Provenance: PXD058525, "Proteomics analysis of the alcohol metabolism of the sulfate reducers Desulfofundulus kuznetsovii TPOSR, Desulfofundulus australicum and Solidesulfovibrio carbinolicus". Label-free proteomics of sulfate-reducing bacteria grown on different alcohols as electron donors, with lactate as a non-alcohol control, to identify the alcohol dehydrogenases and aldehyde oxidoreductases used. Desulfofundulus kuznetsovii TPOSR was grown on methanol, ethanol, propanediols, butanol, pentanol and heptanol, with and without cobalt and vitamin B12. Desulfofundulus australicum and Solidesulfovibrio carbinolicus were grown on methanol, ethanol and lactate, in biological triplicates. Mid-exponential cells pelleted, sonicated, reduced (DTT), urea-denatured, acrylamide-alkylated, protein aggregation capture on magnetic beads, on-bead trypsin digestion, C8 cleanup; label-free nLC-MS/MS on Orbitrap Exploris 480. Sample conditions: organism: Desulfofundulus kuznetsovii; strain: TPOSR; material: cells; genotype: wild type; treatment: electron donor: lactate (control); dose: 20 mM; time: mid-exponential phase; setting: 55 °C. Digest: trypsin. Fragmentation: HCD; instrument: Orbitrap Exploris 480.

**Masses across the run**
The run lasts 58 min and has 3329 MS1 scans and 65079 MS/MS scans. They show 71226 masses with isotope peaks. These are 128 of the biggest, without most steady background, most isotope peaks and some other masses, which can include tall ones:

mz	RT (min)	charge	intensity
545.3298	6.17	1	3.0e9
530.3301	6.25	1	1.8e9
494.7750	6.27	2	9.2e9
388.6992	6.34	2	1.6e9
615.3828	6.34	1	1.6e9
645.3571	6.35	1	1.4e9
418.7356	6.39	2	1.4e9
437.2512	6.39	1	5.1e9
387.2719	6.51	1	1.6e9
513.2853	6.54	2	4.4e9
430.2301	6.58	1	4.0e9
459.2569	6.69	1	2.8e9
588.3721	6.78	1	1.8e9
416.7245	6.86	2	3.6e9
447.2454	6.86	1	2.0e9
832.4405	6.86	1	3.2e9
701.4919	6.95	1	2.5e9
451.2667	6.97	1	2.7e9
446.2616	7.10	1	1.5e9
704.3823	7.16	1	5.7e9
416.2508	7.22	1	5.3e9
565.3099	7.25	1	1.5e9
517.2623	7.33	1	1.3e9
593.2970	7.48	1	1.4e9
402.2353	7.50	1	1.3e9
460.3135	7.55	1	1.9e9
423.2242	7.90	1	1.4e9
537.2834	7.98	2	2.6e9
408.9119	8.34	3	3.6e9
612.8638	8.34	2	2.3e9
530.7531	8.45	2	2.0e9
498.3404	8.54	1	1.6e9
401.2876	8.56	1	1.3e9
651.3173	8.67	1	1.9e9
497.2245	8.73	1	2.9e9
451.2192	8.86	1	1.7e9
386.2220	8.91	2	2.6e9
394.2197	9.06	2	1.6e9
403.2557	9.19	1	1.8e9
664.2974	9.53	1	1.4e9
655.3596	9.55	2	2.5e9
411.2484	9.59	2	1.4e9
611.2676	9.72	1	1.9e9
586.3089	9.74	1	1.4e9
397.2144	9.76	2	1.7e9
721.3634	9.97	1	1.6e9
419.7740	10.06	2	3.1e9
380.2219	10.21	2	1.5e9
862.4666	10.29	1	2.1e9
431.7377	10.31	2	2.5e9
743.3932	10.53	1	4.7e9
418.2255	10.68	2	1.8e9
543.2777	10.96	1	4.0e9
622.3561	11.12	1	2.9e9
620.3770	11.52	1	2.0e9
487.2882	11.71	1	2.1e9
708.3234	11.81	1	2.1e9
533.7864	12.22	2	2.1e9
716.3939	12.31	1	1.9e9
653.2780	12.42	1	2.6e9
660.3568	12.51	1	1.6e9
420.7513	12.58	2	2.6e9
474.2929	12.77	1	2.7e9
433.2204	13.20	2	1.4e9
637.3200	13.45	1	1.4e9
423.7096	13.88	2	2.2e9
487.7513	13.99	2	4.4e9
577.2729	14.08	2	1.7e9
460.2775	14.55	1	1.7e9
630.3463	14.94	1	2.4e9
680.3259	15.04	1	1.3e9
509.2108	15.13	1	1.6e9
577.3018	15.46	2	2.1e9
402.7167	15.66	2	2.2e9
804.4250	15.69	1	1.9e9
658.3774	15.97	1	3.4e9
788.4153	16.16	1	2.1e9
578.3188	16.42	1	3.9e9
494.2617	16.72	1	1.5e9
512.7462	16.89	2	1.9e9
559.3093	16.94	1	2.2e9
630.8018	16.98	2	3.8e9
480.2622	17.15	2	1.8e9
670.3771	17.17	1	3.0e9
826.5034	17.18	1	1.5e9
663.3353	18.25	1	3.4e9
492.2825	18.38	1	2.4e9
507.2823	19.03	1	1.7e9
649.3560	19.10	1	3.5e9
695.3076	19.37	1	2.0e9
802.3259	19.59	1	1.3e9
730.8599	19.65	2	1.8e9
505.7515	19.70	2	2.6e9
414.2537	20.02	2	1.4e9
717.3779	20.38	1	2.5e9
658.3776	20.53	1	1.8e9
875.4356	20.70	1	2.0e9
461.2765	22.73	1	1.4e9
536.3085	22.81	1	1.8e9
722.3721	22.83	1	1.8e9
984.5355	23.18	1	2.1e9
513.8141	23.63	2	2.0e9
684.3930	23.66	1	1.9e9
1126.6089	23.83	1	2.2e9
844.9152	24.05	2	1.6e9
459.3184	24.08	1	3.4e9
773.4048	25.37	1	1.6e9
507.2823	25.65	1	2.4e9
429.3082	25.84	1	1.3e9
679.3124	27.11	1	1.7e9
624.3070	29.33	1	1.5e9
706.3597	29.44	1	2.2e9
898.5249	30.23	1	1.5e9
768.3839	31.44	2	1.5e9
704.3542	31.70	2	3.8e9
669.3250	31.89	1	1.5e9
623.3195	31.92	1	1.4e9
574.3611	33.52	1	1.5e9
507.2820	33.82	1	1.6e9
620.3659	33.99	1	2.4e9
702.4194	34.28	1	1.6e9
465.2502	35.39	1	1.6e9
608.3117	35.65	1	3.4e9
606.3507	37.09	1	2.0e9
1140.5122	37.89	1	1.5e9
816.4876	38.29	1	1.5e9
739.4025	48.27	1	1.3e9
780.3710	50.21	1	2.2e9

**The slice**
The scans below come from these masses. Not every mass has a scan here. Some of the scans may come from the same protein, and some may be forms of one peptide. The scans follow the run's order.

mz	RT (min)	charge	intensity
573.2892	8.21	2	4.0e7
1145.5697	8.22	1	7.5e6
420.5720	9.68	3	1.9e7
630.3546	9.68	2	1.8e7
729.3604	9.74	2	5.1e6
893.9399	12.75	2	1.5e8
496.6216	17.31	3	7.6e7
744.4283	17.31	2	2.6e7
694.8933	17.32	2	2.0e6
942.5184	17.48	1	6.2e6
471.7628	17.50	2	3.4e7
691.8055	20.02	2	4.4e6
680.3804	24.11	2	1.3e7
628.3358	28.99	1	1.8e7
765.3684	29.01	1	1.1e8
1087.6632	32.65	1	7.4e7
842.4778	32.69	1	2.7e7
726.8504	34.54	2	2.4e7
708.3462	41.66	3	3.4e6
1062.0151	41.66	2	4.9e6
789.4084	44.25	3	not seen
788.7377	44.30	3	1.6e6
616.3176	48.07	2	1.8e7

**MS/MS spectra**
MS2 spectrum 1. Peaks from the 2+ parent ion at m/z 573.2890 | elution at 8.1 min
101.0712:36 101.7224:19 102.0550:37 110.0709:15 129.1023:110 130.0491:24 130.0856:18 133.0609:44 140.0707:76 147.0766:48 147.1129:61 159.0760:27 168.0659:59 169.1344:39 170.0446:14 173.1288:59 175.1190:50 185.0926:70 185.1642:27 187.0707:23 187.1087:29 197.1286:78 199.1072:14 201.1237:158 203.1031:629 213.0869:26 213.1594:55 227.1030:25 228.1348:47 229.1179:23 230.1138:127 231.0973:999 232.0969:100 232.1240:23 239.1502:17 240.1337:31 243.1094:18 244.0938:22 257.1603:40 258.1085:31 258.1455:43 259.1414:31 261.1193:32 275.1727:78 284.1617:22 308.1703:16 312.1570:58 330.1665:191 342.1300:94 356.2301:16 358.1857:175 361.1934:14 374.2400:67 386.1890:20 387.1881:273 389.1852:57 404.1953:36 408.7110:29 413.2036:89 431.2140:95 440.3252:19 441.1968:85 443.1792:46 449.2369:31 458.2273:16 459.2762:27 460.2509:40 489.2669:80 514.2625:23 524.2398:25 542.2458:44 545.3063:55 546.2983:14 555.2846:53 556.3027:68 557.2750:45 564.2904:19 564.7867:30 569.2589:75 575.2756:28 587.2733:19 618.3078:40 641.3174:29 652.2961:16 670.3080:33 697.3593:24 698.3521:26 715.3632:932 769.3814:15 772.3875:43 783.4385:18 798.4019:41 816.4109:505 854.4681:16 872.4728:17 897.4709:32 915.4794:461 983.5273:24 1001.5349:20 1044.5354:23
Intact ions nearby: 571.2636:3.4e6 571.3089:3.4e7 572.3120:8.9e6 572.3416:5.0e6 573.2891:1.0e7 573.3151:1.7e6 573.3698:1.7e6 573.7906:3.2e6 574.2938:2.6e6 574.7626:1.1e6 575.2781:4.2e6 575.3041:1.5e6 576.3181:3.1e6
Best hit: TEVTPEDVQK - 0.99
From: Trigger factor (tig, A0A1M6IYP4, Desulfofundulus thermosubterraneus)
Peak assignments:
y1 147.1129
y2 275.1727
y3 374.2400
y4 489.2669
y5 618.3078
y6 715.3632
y6^2 358.1857
y7 816.4109
y7^2 408.7110
y8 915.4794
b2 231.0973
b3 330.1665
b4 431.2140
y1-H2O 129.1023
y1-NH3 130.0856
y2-H2O 257.1603
y2-NH3 258.1455
y3-H2O 356.2301
y6-H2O 697.3593
y7-H2O 798.4019
y8-H2O 897.4709
y8-H2O^2 449.2369
b2-H2O 213.0869
b3-H2O 312.1570
b4-H2O 413.2036
a2 203.1031
internal VT-CO 173.1288
internal TP 199.1072
internal VT 201.1237
internal PE 227.1030
internal VQ 228.1348
internal EV 229.1179
internal PED 342.1300
internal PEDV 441.1968
internal TPED 443.1792
internal PEDVQ 569.2589
Imm-Q 101.0712
Imm-E 102.0550

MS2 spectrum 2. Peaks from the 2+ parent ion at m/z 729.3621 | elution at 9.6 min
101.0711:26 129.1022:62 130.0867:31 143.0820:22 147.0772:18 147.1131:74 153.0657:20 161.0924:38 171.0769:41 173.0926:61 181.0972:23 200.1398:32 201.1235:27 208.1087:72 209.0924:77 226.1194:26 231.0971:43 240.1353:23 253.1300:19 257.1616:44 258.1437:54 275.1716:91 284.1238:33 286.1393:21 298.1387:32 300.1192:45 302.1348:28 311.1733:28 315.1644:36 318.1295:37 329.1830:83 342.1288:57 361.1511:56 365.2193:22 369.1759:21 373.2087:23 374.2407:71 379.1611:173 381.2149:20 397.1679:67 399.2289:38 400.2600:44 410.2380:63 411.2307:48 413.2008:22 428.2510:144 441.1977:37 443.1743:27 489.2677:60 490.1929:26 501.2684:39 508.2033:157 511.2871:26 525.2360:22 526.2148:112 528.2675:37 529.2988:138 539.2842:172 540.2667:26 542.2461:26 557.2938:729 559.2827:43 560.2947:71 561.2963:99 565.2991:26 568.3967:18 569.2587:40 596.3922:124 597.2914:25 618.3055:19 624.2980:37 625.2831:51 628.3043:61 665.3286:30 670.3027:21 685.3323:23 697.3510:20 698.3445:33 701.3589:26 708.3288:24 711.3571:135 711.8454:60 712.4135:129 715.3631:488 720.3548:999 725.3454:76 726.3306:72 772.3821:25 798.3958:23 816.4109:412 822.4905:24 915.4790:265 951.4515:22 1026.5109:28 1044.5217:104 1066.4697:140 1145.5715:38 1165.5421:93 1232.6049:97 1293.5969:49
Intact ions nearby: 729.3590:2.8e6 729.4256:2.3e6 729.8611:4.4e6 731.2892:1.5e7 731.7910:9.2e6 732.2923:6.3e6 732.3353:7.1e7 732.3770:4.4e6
Compared with scan 1, the neutral mass is about 312.15 Da heavier. Recurring here: scan 1's y1, y2, y3, y4, y5, y6, y7 and y8.
Best hit: QPSTEVTPEDVQK - 0.99
From: Trigger factor (tig, A0A1M6IYP4, Desulfofundulus thermosubterraneus)
Peak assignments:
y1 147.1131
y2 275.1716
y3 374.2407
y4 489.2677
y5 618.3055
y6 715.3631
y7 816.4109
y8 915.4790
y9 1044.5217
y10 1145.5715
y11 1232.6049
y12^2 665.3286
b2 226.1194
y1-H2O 129.1022
y1-NH3 130.0867
y2-H2O 257.1616
y2-NH3 258.1437
y6-H2O 697.3510
y7-H2O 798.3958
y9-H2O 1026.5109
b2-H2O 208.1087
b2-NH3 209.0924
b4-NH3 397.1679
b5-H2O 525.2360
b5-NH3 526.2148
b6-H2O 624.2980
b6-NH3 625.2831
b7-H2O 725.3454
b7-NH3 726.3306
b9-H2O 951.4515
b10-H2O 1066.4697
b11-H2O 1165.5421
b12-H2O 1293.5969
a1 101.0711
precursor-H2O^2 720.3548
internal VT 201.1235
internal TE 231.0971
internal PST 286.1393
internal STE-H2O 300.1192
internal STE 318.1295
internal PED 342.1288
internal PEDV 441.1977
internal TPED 443.1743
internal PEDVQ 569.2587

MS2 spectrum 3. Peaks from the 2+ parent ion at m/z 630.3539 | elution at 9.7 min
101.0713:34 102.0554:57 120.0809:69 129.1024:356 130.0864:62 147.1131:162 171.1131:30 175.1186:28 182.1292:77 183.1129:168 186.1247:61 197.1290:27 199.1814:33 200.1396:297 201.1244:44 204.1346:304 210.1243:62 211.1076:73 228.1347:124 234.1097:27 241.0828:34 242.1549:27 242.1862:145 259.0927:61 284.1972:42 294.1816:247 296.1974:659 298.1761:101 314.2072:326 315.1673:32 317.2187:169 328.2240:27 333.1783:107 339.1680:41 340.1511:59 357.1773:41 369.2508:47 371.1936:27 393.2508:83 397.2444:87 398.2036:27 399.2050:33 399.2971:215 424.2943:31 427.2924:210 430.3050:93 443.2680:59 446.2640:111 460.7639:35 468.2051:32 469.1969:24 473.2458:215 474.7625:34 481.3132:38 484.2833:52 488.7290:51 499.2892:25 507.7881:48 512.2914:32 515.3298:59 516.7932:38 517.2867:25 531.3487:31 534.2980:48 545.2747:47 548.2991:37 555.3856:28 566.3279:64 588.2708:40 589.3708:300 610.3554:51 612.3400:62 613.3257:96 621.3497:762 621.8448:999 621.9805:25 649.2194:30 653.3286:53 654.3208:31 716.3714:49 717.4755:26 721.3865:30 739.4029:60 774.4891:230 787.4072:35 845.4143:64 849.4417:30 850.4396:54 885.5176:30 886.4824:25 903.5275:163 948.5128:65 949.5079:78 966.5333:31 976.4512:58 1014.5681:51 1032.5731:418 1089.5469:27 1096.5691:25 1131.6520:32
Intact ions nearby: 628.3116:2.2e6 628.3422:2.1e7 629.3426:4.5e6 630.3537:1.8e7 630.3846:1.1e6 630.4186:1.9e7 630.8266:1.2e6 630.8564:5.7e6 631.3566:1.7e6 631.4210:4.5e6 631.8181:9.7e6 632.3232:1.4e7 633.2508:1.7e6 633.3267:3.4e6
Best hit: QVEEGKPVVFK - 0.99
From: Trigger factor (tig, A0A1M6IYP4, Desulfofundulus thermosubterraneus)
Peak assignments:
y1 147.1131
y2 294.1816
y3 393.2508
y5 589.3708
y6 717.4755
y7 774.4891
y8 903.5275
y9 1032.5731
y9^2 516.7932
y10 1131.6520
y10^2 566.3279
b2 228.1347
b3 357.1773
b9 966.5333
y1-H2O 129.1024
y1-NH3 130.0864
y8-H2O 885.5176
y8-H2O^2 443.2680
y9-H2O 1014.5681
y9-H2O^2 507.7881
b2-H2O 210.1243
b2-NH3 211.1076
b3-H2O 339.1680
b3-NH3 340.1511
b4-H2O 468.2051
b4-NH3 469.1969
b6-H2O 653.3286
b8-H2O 849.4417
b8-NH3 850.4396
b9-H2O 948.5128
b9-NH3 949.5079
b9-H2O^2 474.7625
b10-NH3 1096.5691
b10-H2O^2 548.2991
a1 101.0713
a2 200.1396
precursor-H2O^2 621.3497
precursor-NH3^2 621.8448
internal GK 186.1247
internal PV 197.1290
internal EE-H2O 241.0828
internal EE 259.0927
internal PVV 296.1974
internal EGK 315.1673
internal KPVV 424.2943
Imm-E 102.0554
Imm-F 120.0809

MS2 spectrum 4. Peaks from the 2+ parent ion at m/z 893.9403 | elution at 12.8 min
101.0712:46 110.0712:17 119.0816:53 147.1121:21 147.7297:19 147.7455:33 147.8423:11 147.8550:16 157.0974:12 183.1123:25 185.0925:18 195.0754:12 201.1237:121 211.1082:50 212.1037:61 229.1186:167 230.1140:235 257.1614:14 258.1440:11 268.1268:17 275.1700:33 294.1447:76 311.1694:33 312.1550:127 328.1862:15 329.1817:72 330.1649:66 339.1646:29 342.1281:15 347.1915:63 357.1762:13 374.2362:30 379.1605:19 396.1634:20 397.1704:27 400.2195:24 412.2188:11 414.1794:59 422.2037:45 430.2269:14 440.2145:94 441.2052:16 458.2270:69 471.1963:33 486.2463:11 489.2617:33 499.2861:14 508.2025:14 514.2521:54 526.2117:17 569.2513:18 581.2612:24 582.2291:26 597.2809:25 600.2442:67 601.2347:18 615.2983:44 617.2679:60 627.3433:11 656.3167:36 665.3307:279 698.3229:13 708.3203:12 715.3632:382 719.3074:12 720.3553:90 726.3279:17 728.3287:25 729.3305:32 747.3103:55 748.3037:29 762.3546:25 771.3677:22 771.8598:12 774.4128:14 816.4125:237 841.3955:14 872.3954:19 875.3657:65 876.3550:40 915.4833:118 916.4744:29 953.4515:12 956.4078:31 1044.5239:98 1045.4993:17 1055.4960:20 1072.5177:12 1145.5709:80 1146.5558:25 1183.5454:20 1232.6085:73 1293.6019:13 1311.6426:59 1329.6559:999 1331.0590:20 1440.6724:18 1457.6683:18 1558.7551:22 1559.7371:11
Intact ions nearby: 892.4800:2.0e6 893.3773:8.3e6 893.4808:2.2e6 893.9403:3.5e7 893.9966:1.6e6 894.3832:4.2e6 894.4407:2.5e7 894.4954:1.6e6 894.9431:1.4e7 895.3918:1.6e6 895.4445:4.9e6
Compared with scan 2, this peptide measures about 329.16 Da heavier. The peaks in common include that scan's y4, y6, y7, y8, y9, y10, y11 and y12^2.
Best hit: EVTQPSTEVTPEDVQK - 0.99
From: Trigger factor (tig, A0A1M6IYP4, Desulfofundulus thermosubterraneus)
Peak assignments:
y1 147.1121
y2 275.1700
y3 374.2362
y4 489.2617
y6 715.3632
y7 816.4125
y8 915.4833
y9 1044.5239
y10 1145.5709
y11 1232.6085
y12 1329.6559
y12^2 665.3307
y14 1558.7551
b2 229.1186
b3 330.1649
b4 458.2270
b8 872.3954
b10 1072.5177
y2-H2O 257.1614
y2-NH3 258.1440
y6-NH3 698.3229
y9-NH3^2 514.2521
y12-H2O 1311.6426
y12-H2O^2 656.3167
y13-NH3 1440.6724
y13-H2O^2 720.3553
y14-NH3^2 771.3677
b2-H2O 211.1082
b3-H2O 312.1550
b4-H2O 440.2145
b4-NH3 441.2052
b7-NH3 726.3279
b9-H2O 953.4515
b10-NH3 1055.4960
a2 201.1237
a4 430.2269
internal PS-CO 157.0974
internal PS 185.0925
internal TQ-H2O 212.1037
internal TQ 230.1140
internal VTQ-H2O 311.1694
internal VTQ 329.1817
internal PED 342.1281
internal PSTEVT 615.2983
Imm-Q 101.0712

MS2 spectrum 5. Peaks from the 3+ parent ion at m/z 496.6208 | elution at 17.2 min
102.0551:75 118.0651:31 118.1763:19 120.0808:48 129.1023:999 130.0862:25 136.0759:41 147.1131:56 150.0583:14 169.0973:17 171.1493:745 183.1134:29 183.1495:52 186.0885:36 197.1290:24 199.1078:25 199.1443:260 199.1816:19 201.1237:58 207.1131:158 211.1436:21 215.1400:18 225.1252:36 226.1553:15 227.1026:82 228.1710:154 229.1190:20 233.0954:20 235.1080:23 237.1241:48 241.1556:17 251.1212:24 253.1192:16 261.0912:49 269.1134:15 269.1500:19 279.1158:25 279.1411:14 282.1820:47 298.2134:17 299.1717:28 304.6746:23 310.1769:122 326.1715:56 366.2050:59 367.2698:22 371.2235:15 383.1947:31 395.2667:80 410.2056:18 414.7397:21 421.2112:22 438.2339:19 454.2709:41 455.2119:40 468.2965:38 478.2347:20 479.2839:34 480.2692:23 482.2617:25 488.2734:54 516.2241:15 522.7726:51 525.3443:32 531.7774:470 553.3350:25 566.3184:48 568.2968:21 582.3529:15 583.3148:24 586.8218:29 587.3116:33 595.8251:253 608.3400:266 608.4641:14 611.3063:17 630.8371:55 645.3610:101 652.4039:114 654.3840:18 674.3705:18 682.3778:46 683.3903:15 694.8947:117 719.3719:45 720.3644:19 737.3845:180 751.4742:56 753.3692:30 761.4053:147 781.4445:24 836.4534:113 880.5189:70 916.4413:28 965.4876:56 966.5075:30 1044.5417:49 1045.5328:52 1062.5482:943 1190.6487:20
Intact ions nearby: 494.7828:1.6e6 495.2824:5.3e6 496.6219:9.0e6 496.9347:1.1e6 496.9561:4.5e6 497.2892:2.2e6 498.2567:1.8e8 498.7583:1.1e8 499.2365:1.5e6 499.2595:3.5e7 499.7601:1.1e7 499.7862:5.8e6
Best hit: VVVKPEVELGQYK - 0.99
From: Trigger factor (tig, A0A1M6IYP4, Desulfofundulus thermosubterraneus)
Peak assignments:
y1 147.1131
y2 310.1769
y3 438.2339
y5 608.3400
y5^2 304.6746
y6 737.3845
y7 836.4534
y8 965.4876
y9 1062.5482
y9^2 531.7774
y10 1190.6487
y10^2 595.8251
y11^2 645.3610
y12^2 694.8947
b2 199.1443
b3 298.2134
b6 652.4039
b7 751.4742
b8 880.5189
y1-H2O 129.1023
y1-NH3 130.0862
y3-NH3 421.2112
y4-NH3 478.2347
y6-H2O 719.3719
y6-NH3 720.3644
y9-H2O 1044.5417
y9-H2O^2 522.7726
y10-H2O^2 586.8218
y10-NH3^2 587.3116
a2 171.1493
internal GQ 186.0885
internal PE-CO 199.1078
internal EV-CO 201.1237
internal KP 226.1553
internal PE 227.1026
internal VK 228.1710
internal EV 229.1190
internal LGQ 299.1717
internal PEV 326.1715
internal PEVE 455.2119
internal PEVEL 568.2968
Imm-E 102.0551
Imm-Y 136.0759

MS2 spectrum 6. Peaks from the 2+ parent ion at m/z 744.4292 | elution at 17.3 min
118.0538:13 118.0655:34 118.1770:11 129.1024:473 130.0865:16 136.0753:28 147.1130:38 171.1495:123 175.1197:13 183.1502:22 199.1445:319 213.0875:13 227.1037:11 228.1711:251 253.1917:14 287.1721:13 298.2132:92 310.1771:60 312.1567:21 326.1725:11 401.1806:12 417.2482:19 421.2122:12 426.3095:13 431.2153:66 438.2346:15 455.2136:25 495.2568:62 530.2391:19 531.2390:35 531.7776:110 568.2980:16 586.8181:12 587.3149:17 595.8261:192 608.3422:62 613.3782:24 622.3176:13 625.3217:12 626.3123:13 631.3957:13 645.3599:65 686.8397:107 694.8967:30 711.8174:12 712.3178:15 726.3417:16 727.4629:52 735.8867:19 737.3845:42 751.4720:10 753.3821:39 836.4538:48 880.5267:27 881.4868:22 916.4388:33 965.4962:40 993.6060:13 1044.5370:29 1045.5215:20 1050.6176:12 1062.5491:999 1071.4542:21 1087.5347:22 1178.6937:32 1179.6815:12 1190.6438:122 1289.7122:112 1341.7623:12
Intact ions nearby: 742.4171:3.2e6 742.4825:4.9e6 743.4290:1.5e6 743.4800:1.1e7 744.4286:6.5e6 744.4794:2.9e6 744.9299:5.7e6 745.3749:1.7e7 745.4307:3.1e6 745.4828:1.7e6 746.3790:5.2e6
The same neutral mass as scan 5, at another charge and at about the same time. Shared peaks include scan 5's y7, y8, y9, y9^2, y10, y10^2, y11^2 and y12^2.
Best hit: VVVKPEVELGQYK - 0.99
From: Trigger factor (tig, A0A1M6IYP4, Desulfofundulus thermosubterraneus)
Peak assignments:
y1 147.1130
y2 310.1771
y3 438.2346
y4 495.2568
y5 608.3422
y6 737.3845
y7 836.4538
y8 965.4962
y9 1062.5491
y9^2 531.7776
y10 1190.6438
y10^2 595.8261
y11 1289.7122
y11^2 645.3599
y12^2 694.8967
b2 199.1445
b3 298.2132
b4 426.3095
b7 751.4720
b9 993.6060
b10 1050.6176
y1-H2O 129.1024
y1-NH3 130.0865
y3-NH3 421.2122
y9-H2O 1044.5370
y9-NH3 1045.5215
y10-H2O^2 586.8181
y10-NH3^2 587.3149
a2 171.1495
internal PE 227.1037
internal VK 228.1711
internal PEV 326.1725
internal PEVE 455.2136
internal PEVEL 568.2980
internal PEVELG 625.3217
Imm-Y 136.0753

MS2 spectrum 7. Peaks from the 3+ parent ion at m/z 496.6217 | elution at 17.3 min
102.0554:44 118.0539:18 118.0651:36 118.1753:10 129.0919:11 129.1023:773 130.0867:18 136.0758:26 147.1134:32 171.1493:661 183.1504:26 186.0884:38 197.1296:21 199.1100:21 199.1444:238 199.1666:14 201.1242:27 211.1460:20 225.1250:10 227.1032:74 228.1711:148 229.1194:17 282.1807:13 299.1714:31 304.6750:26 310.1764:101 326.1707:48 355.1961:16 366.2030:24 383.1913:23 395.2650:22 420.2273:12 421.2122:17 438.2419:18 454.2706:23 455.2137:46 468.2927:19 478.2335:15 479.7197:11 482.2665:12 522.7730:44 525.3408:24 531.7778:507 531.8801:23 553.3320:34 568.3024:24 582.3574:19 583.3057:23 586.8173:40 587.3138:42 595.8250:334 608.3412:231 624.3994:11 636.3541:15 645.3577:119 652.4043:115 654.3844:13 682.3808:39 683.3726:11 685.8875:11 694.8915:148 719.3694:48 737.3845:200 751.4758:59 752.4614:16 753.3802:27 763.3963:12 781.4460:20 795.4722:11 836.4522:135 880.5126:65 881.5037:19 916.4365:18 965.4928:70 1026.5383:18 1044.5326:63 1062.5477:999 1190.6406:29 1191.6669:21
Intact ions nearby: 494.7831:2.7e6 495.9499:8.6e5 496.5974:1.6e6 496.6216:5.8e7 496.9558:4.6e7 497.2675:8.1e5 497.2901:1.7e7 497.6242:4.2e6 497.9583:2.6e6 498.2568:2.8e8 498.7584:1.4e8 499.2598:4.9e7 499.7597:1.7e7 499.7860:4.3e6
Same neutral mass as scan 6, at another charge and at about the same time. Shared peaks include that scan's y7, y8, y9, y9^2, y10, y10^2, y11^2 and y12^2.
Best hit: VVVKPEVELGQYK - 0.99
From: Trigger factor (tig, A0A1M6IYP4, Desulfofundulus thermosubterraneus)
Peak assignments:
y1 147.1134
y2 310.1764
y5 608.3412
y5^2 304.6750
y6 737.3845
y7 836.4522
y8 965.4928
y9 1062.5477
y9^2 531.7778
y10 1190.6406
y10^2 595.8250
y11^2 645.3577
y12^2 694.8915
b2 199.1444
b6 652.4043
b7 751.4758
b8 880.5126
y1-H2O 129.1023
y1-NH3 130.0867
y3-H2O 420.2273
y3-NH3 421.2122
y4-NH3 478.2335
y6-H2O 719.3694
y9-H2O 1044.5326
y9-H2O^2 522.7730
y10-H2O^2 586.8173
y10-NH3^2 587.3138
y11-H2O^2 636.3541
y12-H2O^2 685.8875
a2 171.1493
internal GQ 186.0884
internal PE-CO 199.1100
internal EV-CO 201.1242
internal PE 227.1032
internal VK 228.1711
internal EV 229.1194
internal LGQ 299.1714
internal PEV 326.1707
internal KPE 355.1961
internal PEVE 455.2137
internal PEVEL 568.3024
Imm-E 102.0554
Imm-Y 136.0758

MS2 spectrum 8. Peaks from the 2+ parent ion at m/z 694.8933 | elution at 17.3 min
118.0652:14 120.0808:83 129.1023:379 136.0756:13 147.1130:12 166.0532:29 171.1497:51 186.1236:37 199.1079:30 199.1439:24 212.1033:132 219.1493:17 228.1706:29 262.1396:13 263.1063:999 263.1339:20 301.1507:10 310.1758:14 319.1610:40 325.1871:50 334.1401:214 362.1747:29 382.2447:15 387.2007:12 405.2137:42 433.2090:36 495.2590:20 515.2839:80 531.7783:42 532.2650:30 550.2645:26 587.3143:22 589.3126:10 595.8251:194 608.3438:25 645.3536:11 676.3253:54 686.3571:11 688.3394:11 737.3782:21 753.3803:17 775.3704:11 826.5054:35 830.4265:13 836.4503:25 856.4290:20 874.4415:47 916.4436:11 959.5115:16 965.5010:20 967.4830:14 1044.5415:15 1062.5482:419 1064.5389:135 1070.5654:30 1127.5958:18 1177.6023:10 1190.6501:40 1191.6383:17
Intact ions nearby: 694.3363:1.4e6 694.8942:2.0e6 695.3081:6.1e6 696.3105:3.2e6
Against scan 5, the neutral mass is about 99.07 Da lighter. The peaks in common include that scan's y6, y7, y8, y9, y9^2, y10, y10^2 and y11^2.
Best hit: VVKPEVELGQYK - 0.99
From: Trigger factor (tig, A0A1M6IYP4, Desulfofundulus thermosubterraneus)
Peak assignments:
y1 147.1130
y2 310.1758
y4 495.2590
y5 608.3438
y6 737.3782
y7 836.4503
y8 965.5010
y9 1062.5482
y9^2 531.7783
y10 1190.6501
y10^2 595.8251
y11^2 645.3536
b2 199.1439
y1-H2O 129.1023
y9-H2O 1044.5415
y10-NH3^2 587.3143
a2 171.1497
Imm-Y 136.0756

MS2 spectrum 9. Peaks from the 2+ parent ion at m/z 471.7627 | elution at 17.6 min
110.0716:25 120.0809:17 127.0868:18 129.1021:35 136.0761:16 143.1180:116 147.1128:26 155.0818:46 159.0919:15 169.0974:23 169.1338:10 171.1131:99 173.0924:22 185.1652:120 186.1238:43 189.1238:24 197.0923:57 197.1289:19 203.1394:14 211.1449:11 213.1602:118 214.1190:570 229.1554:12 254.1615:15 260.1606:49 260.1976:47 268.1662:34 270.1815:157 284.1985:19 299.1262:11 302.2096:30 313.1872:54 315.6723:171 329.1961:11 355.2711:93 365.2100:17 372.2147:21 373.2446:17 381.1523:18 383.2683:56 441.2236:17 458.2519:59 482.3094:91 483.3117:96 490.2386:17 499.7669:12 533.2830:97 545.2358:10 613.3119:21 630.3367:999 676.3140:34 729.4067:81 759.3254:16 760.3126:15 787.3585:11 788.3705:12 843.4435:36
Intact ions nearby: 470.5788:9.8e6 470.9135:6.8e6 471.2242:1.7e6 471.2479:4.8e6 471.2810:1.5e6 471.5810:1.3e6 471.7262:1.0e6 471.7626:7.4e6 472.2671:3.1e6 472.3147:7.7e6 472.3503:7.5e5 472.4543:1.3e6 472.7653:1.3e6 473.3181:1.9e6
Best hit: VNVPGFRPG - 0.99
From: Trigger factor (tig, A0A1M6IYP4, Desulfofundulus thermosubterraneus)
Peak assignments:
y2 173.0924
y3 329.1961
y5 533.2830
y6 630.3367
y6^2 315.6723
y7 729.4067
y7^2 365.2100
y8 843.4435
b2 214.1190
b3 313.1872
y2-H2O 155.0818
y4-H2O 458.2519
y6-NH3 613.3119
b2-NH3 197.0923
a2 186.1238
internal VP-CO 169.1338
internal VP 197.1289
internal RP 254.1615
Imm-F 120.0809

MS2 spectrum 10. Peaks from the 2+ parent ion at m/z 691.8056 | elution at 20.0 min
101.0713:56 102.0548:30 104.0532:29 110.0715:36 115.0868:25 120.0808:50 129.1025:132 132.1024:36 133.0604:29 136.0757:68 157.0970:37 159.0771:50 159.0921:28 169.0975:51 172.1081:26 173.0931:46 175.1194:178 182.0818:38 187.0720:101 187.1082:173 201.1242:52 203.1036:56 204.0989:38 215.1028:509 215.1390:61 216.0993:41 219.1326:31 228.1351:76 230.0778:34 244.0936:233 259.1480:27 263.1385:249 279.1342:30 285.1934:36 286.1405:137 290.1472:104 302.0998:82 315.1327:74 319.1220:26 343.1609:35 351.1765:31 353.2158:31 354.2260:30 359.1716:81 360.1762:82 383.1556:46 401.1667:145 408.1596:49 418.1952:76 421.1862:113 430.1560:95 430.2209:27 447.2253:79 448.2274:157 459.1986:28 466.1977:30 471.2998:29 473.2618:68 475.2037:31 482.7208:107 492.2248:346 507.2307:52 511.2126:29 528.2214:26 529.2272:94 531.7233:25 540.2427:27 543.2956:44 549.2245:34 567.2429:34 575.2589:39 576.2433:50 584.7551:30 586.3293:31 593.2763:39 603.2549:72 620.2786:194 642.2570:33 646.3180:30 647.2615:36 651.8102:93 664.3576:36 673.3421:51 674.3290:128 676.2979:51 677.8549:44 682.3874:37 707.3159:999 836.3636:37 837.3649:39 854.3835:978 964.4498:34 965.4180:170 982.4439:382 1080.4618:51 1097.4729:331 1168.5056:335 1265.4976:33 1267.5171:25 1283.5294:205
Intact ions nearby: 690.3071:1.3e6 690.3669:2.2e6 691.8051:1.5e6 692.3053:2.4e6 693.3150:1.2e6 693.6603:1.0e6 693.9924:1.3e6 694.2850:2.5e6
Best hit: VDADQFSQAMDR - 0.99
From: Trigger factor (tig, A0A1M6IYP4, Desulfofundulus thermosubterraneus)
Peak assignments:
y1 175.1194
y2 290.1472
y3 421.1862
y4 492.2248
y5 620.2786
y6 707.3159
y7 854.3835
y8 982.4439
y9 1097.4729
y10 1168.5056
y10^2 584.7551
y11 1283.5294
b2 215.1028
b3 286.1405
b4 401.1667
b5 529.2272
b6 676.2979
y4-NH3 475.2037
y5-NH3 603.2549
y7-H2O 836.3636
y7-NH3 837.3649
y8-NH3 965.4180
y8-H2O^2 482.7208
y10-NH3^2 576.2433
b4-H2O 383.1556
b5-H2O 511.2126
a2 187.1082
internal DA-CO 159.0771
internal DA 187.0720
internal SQ 216.0993
internal DQ 244.0936
internal DAD 302.0998
internal ADQ 315.1327
internal DADQ 430.1560
Imm-Q 101.0713
Imm-M 104.0532
Imm-F 120.0808

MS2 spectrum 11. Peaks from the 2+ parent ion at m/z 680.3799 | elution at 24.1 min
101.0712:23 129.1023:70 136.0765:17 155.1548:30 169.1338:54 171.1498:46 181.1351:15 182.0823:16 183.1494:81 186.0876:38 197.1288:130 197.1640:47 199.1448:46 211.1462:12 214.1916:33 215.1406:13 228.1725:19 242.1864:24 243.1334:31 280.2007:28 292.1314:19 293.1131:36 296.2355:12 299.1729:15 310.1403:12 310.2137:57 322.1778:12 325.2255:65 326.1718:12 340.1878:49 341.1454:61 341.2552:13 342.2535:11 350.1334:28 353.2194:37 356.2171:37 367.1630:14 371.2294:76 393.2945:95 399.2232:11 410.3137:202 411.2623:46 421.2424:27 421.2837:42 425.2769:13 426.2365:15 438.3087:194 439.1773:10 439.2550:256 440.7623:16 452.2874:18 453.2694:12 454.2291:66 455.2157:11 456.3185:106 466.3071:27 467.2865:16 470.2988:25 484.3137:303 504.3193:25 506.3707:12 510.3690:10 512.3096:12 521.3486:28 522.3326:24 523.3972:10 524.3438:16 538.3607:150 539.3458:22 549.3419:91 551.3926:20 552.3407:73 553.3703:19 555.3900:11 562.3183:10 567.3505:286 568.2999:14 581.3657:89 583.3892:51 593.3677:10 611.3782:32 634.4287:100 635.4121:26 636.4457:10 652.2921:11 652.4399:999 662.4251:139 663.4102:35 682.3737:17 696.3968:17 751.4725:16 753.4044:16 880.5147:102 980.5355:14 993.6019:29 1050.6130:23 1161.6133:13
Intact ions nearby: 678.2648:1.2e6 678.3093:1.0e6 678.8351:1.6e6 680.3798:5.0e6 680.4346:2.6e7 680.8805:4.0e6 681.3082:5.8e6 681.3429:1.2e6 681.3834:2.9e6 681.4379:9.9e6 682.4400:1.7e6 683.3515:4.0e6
Relative to scan 5, the neutral mass is about 128.10 Da lighter. Shared peaks include that scan's b2, b7 and b8. Shifted by that mass: that scan's y2 to 182.0823 (y1 here), y3 to 310.1403 (y2 here).
Best hit: VVVKPEVELGQY - 0.75
From: Trigger factor (tig, A0A1M6IYP4, Desulfofundulus thermosubterraneus), if the peptide is right
Peak assignments:
y1 182.0823
y2 310.1403
y3 367.1630
y10 1161.6133
b2 199.1448
b7 751.4725
b8 880.5147
b8^2 440.7623
b9 993.6019
b10 1050.6130
y2-H2O 292.1314
y2-NH3 293.1131
y3-NH3 350.1334
b2-H2O 181.1351
b3-H2O 280.2007
a2 171.1498
Imm-Q 101.0712
Imm-Y 136.0765

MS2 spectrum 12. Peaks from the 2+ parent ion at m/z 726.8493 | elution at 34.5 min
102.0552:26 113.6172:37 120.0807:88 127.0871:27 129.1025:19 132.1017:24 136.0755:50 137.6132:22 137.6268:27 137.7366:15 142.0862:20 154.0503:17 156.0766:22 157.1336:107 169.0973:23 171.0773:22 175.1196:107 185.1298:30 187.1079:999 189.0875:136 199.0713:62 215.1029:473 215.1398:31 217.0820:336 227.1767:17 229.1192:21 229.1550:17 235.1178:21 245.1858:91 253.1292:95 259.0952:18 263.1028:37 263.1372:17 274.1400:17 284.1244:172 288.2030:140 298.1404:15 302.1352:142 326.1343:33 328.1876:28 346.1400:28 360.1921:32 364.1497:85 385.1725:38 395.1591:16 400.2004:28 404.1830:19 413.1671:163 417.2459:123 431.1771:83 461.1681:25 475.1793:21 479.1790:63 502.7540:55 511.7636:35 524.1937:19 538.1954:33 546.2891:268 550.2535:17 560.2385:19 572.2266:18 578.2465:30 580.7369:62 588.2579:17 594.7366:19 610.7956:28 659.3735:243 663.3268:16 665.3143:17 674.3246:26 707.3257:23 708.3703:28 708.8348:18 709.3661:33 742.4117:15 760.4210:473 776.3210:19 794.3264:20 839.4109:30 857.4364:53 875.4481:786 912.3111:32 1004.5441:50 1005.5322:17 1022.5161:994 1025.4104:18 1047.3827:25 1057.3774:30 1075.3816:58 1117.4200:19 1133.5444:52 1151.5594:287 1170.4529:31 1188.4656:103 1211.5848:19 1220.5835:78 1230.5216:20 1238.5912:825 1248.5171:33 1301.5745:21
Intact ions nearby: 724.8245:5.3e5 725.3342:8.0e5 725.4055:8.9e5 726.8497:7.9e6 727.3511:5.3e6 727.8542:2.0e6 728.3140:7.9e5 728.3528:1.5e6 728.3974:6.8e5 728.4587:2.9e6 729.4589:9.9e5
Best hit: DVSEFDTLEELR - 0.99
From: Trigger factor (tig, A0A1M6IYP4, Desulfofundulus thermosubterraneus)
Peak assignments:
y1 175.1196
y2 288.2030
y3 417.2459
y4 546.2891
y5 659.3735
y6 760.4210
y7 875.4481
y8 1022.5161
y8^2 511.7636
y9 1151.5594
y10 1238.5912
b2 215.1029
b3 302.1352
b4 431.1771
b5 578.2465
b7 794.3264
y6-H2O 742.4117
y7-H2O 857.4364
y8-H2O^2 502.7540
y9-H2O 1133.5444
y10-H2O 1220.5835
y10-H2O^2 610.7956
b3-H2O 284.1244
b4-H2O 413.1671
b5-H2O 560.2385
a2 187.1079
a3 274.1400
a5 550.2535
internal SE-CO 189.0875
internal SE-H2O 199.0713
internal TL 215.1398
internal SE 217.0820
internal EE 259.0952
internal FD 263.1028
internal SEF-H2O 346.1400
internal SEF 364.1497
internal SEFD 479.1790
Imm-E 102.0552
Imm-F 120.0807

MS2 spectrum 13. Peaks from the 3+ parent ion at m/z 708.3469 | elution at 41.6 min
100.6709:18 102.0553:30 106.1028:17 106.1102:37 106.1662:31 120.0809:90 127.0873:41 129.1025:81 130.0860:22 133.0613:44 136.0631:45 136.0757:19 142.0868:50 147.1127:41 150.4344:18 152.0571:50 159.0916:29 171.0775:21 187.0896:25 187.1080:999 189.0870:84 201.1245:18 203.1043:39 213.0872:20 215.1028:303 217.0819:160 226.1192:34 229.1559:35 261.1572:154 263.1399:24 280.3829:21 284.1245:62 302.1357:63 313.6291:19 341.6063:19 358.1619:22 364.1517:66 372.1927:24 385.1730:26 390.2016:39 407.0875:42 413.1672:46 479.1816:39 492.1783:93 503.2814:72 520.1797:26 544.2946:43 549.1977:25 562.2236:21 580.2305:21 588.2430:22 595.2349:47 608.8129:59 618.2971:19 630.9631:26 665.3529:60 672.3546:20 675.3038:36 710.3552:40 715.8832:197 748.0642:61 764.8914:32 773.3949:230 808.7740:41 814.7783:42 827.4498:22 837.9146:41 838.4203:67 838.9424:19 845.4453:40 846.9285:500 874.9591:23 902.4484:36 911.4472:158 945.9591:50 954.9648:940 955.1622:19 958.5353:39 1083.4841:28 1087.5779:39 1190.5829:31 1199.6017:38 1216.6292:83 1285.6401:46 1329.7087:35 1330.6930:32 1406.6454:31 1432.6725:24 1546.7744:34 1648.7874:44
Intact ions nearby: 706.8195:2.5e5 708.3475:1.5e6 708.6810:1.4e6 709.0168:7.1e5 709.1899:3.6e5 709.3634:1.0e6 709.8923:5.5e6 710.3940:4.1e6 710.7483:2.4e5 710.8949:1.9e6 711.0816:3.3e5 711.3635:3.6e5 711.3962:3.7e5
Compared with scan 12, the neutral mass is about 670.33 Da heavier. Recurring here: that scan's b2 and b3. Moved by the same mass: that scan's y1 to 845.4453 (y7 here), y2 to 958.5353 (y8 here), y3 to 1087.5779 (y9 here), y4 to 1216.6292 (y10 here), y5 to 1329.7087 (y11 here).
Best hit: DVSEFDTLEELRADLENK - 0.99
From: Trigger factor (tig, A0A1M6IYP4, Desulfofundulus thermosubterraneus)
Peak assignments:
y1 147.1127
y2 261.1572
y3 390.2016
y4 503.2814
y7 845.4453
y8 958.5353
y9 1087.5779
y9^2 544.2946
y10 1216.6292
y10^2 608.8129
y11 1329.7087
y11^2 665.3529
y12^2 715.8832
y13^2 773.3949
y14^2 846.9285
y15^2 911.4472
y16^2 954.9648
b2 215.1028
b3 302.1357
y1-H2O 129.1025
y1-NH3 130.0860
y3-H2O 372.1927
y3-NH3^2 187.0896
y7-H2O 827.4498
y10-NH3 1199.6017
y13-NH3^2 764.8914
y14-H2O^2 837.9146
y14-NH3^2 838.4203
y15-H2O^2 902.4484
y16-H2O^2 945.9591
b3-H2O 284.1245
b4-H2O 413.1672
a2 187.1080
internal SE-CO 189.0870
internal SE 217.0819
internal DLE 358.1619
internal SEF 364.1517
internal SEFD 479.1816
Imm-E 102.0553
Imm-F 120.0809

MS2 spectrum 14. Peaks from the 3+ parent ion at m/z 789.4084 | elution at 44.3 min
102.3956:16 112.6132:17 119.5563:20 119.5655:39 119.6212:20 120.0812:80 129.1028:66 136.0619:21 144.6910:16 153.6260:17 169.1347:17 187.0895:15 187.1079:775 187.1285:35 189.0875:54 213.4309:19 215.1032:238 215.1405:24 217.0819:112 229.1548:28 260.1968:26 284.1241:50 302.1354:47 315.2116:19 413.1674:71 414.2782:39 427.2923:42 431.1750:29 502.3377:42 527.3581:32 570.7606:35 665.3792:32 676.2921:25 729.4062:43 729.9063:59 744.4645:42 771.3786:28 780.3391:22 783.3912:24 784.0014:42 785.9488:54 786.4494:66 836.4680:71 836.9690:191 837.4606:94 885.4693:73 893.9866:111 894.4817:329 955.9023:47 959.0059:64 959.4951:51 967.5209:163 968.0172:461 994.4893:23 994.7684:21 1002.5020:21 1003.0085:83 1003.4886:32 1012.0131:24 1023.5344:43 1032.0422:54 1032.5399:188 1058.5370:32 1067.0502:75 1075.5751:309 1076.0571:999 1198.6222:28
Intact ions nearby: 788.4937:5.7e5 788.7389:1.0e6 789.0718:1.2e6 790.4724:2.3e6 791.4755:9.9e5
Best hit: DVSEFDTLEELRADLENKLK via the M+2 peak - 0.99
From: Trigger factor (tig, A0A1M6IYP4, Desulfofundulus thermosubterraneus)
Peak assignments:
y2 260.1968
y4 502.3377
y6 744.4645
y12^2 729.4062
y13^2 785.9488
y14^2 836.4680
y15^2 893.9866
y16^2 967.5209
y17^2 1032.0422
b2 215.1032
b3 302.1354
b4 431.1750
y1-H2O 129.1028
y15-NH3^2 885.4693
y16-NH3^2 959.0059
y17-NH3^2 1023.5344
y18-NH3^2 1067.0502
b3-H2O 284.1241
b4-H2O 413.1674
a2 187.1079
Imm-F 120.0812
y12^2+i 729.9063
y13^2+i 786.4494
y14^2+i 836.9690
y15^2+i 894.4817
y16^2+i 968.0172
y17^2+i 1032.5399

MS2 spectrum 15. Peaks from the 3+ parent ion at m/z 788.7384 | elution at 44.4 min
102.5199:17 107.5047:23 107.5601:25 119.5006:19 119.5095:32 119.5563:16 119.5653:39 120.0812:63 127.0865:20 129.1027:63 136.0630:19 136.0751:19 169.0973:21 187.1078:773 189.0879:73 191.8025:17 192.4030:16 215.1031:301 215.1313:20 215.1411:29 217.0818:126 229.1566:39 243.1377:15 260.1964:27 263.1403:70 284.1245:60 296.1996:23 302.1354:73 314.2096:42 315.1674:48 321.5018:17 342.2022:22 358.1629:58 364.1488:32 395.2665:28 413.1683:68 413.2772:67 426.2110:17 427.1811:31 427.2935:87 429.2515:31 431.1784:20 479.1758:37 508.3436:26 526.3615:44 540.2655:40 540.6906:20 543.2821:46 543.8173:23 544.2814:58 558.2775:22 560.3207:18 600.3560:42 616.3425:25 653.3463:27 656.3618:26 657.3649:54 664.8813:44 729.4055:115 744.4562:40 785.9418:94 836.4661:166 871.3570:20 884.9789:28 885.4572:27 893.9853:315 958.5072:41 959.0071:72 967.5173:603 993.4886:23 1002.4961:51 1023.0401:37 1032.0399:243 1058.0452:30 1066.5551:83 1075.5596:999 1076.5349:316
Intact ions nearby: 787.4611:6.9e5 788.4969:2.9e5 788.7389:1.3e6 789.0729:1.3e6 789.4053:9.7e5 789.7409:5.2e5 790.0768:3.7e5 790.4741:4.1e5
Compared with scan 13, this peptide measures about 241.17 Da heavier. Recurring here: that scan's b2 and b3. Moved by the same mass, divided by the ion's charge: that scan's y4 to 744.4562 (y6 here), y9^2 to 664.8813 (y11^2 here), y10^2 to 729.4055 (y12^2 here), y11^2 to 785.9418 (y13^2 here), y12^2 to 836.4661 (y14^2 here).
Best hit: DVSEFDTLEELRADLENKLK - 0.99
From: Trigger factor (tig, A0A1M6IYP4, Desulfofundulus thermosubterraneus)
Peak assignments:
y2 260.1964
y6 744.4562
y9^2 543.8173
y10^2 600.3560
y11^2 664.8813
y12^2 729.4055
y13^2 785.9418
y14^2 836.4661
y15^2 893.9853
y16^2 967.5173
y17^2 1032.0399
y18^2 1075.5596
b2 215.1031
b3 302.1354
b4 431.1784
y1-H2O 129.1027
y11-NH3^2 656.3618
y15-H2O^2 884.9789
y15-NH3^2 885.4572
y16-H2O^2 958.5072
y16-NH3^2 959.0071
y17-H2O^2 1023.0401
y18-H2O^2 1066.5551
b3-H2O 284.1245
b4-H2O 413.1683
a2 187.1078
internal SE-CO 189.0879
internal TL 215.1411
internal SE 217.0818
internal DLE 358.1629
internal SEF 364.1488
internal SEFD 479.1758
Imm-F 120.0812

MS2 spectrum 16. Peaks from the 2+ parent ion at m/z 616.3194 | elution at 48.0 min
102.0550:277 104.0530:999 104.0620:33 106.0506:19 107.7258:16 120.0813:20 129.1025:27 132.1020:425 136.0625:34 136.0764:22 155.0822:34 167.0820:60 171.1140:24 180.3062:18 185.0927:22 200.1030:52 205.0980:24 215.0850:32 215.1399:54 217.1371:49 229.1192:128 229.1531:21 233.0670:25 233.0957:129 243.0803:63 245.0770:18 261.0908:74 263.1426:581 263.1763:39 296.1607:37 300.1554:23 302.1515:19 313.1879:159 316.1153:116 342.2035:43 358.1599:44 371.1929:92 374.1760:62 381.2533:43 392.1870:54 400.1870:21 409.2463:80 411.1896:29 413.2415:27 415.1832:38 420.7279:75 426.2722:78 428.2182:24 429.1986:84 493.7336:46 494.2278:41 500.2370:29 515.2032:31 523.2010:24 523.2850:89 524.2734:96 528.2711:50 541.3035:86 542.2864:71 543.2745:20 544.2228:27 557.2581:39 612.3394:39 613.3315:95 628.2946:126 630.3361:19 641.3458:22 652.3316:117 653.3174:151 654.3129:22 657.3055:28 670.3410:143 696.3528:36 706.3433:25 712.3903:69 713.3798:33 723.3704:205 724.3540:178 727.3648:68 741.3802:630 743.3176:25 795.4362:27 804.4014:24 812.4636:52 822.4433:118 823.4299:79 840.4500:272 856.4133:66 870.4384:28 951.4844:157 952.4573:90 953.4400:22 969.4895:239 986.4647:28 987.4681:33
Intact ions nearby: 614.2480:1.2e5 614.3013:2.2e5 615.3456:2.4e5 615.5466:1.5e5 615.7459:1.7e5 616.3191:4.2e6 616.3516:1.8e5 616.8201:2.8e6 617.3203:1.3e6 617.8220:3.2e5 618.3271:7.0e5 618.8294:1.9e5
Best hit: QALLDEAVEML - 0.99
From: Trigger factor (tig, A0A1M6IYP4, Desulfofundulus thermosubterraneus)
Peak assignments:
y1 132.1020
y2 263.1426
y3 392.1870
b2 200.1030
b3 313.1879
b4 426.2722
b5 541.3035
b6 670.3410
b7 741.3802
b8 840.4500
b9 969.4895
y3-H2O 374.1760
b3-NH3 296.1607
b4-NH3 409.2463
b5-H2O 523.2850
b5-NH3 524.2734
b6-H2O 652.3316
b6-NH3 653.3174
b7-H2O 723.3704
b7-NH3 724.3540
b8-H2O 822.4433
b8-NH3 823.4299
b9-H2O 951.4844
b9-NH3 952.4573
a7 713.3798
internal AV 171.1140
internal LD 229.1192
internal EM-CO 233.0957
internal EM-H2O 243.0803
internal DE 245.0770
internal EM 261.0908
internal EAV 300.1554
internal DEA 316.1153
internal LLD 342.2035
internal LDE 358.1599
internal ALLD 413.2415
internal DEAV 415.1832
internal LDEA 429.1986
Imm-E 102.0550
Imm-M 104.0530

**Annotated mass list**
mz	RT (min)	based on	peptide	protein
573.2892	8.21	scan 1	TEVTPEDVQK	tig
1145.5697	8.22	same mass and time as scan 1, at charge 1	TEVTPEDVQK	tig
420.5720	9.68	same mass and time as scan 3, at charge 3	QVEEGKPVVFK	tig
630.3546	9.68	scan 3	QVEEGKPVVFK	tig
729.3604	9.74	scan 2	QPSTEVTPEDVQK	tig
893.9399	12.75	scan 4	EVTQPSTEVTPEDVQK	tig
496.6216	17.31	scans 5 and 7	VVVKPEVELGQYK	tig
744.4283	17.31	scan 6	VVVKPEVELGQYK	tig
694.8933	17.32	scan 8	VVKPEVELGQYK	tig
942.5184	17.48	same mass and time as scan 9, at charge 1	VNVPGFRPG	tig
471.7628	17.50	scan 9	VNVPGFRPG	tig
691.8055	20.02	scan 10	VDADQFSQAMDR	tig
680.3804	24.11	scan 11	VVVKPEVELGQY (uncertain)	tig, if the peptide is right
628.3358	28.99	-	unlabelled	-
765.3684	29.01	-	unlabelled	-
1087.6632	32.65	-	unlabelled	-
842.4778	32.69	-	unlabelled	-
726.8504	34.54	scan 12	DVSEFDTLEELR	tig
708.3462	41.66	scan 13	DVSEFDTLEELRADLENK	tig
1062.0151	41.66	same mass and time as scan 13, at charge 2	DVSEFDTLEELRADLENK	tig
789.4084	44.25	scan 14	DVSEFDTLEELRADLENKLK via the M+2 peak	tig
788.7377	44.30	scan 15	DVSEFDTLEELRADLENKLK	tig
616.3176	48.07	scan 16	QALLDEAVEML	tig

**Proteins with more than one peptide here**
- Scans 1, 2, 3, 4, 5, 6, 7, 8, 9, 10, 12, 13, 14, 15 and 16: 12 peptides of Trigger factor (tig, A0A1M6IYP4, Desulfofundulus thermosubterraneus). These scans cover residues 19-30, 39-47, 61-71, 97-107, 110-122, 125-140 and 257-276 of its 438 residues. Scan 11 may belong here too.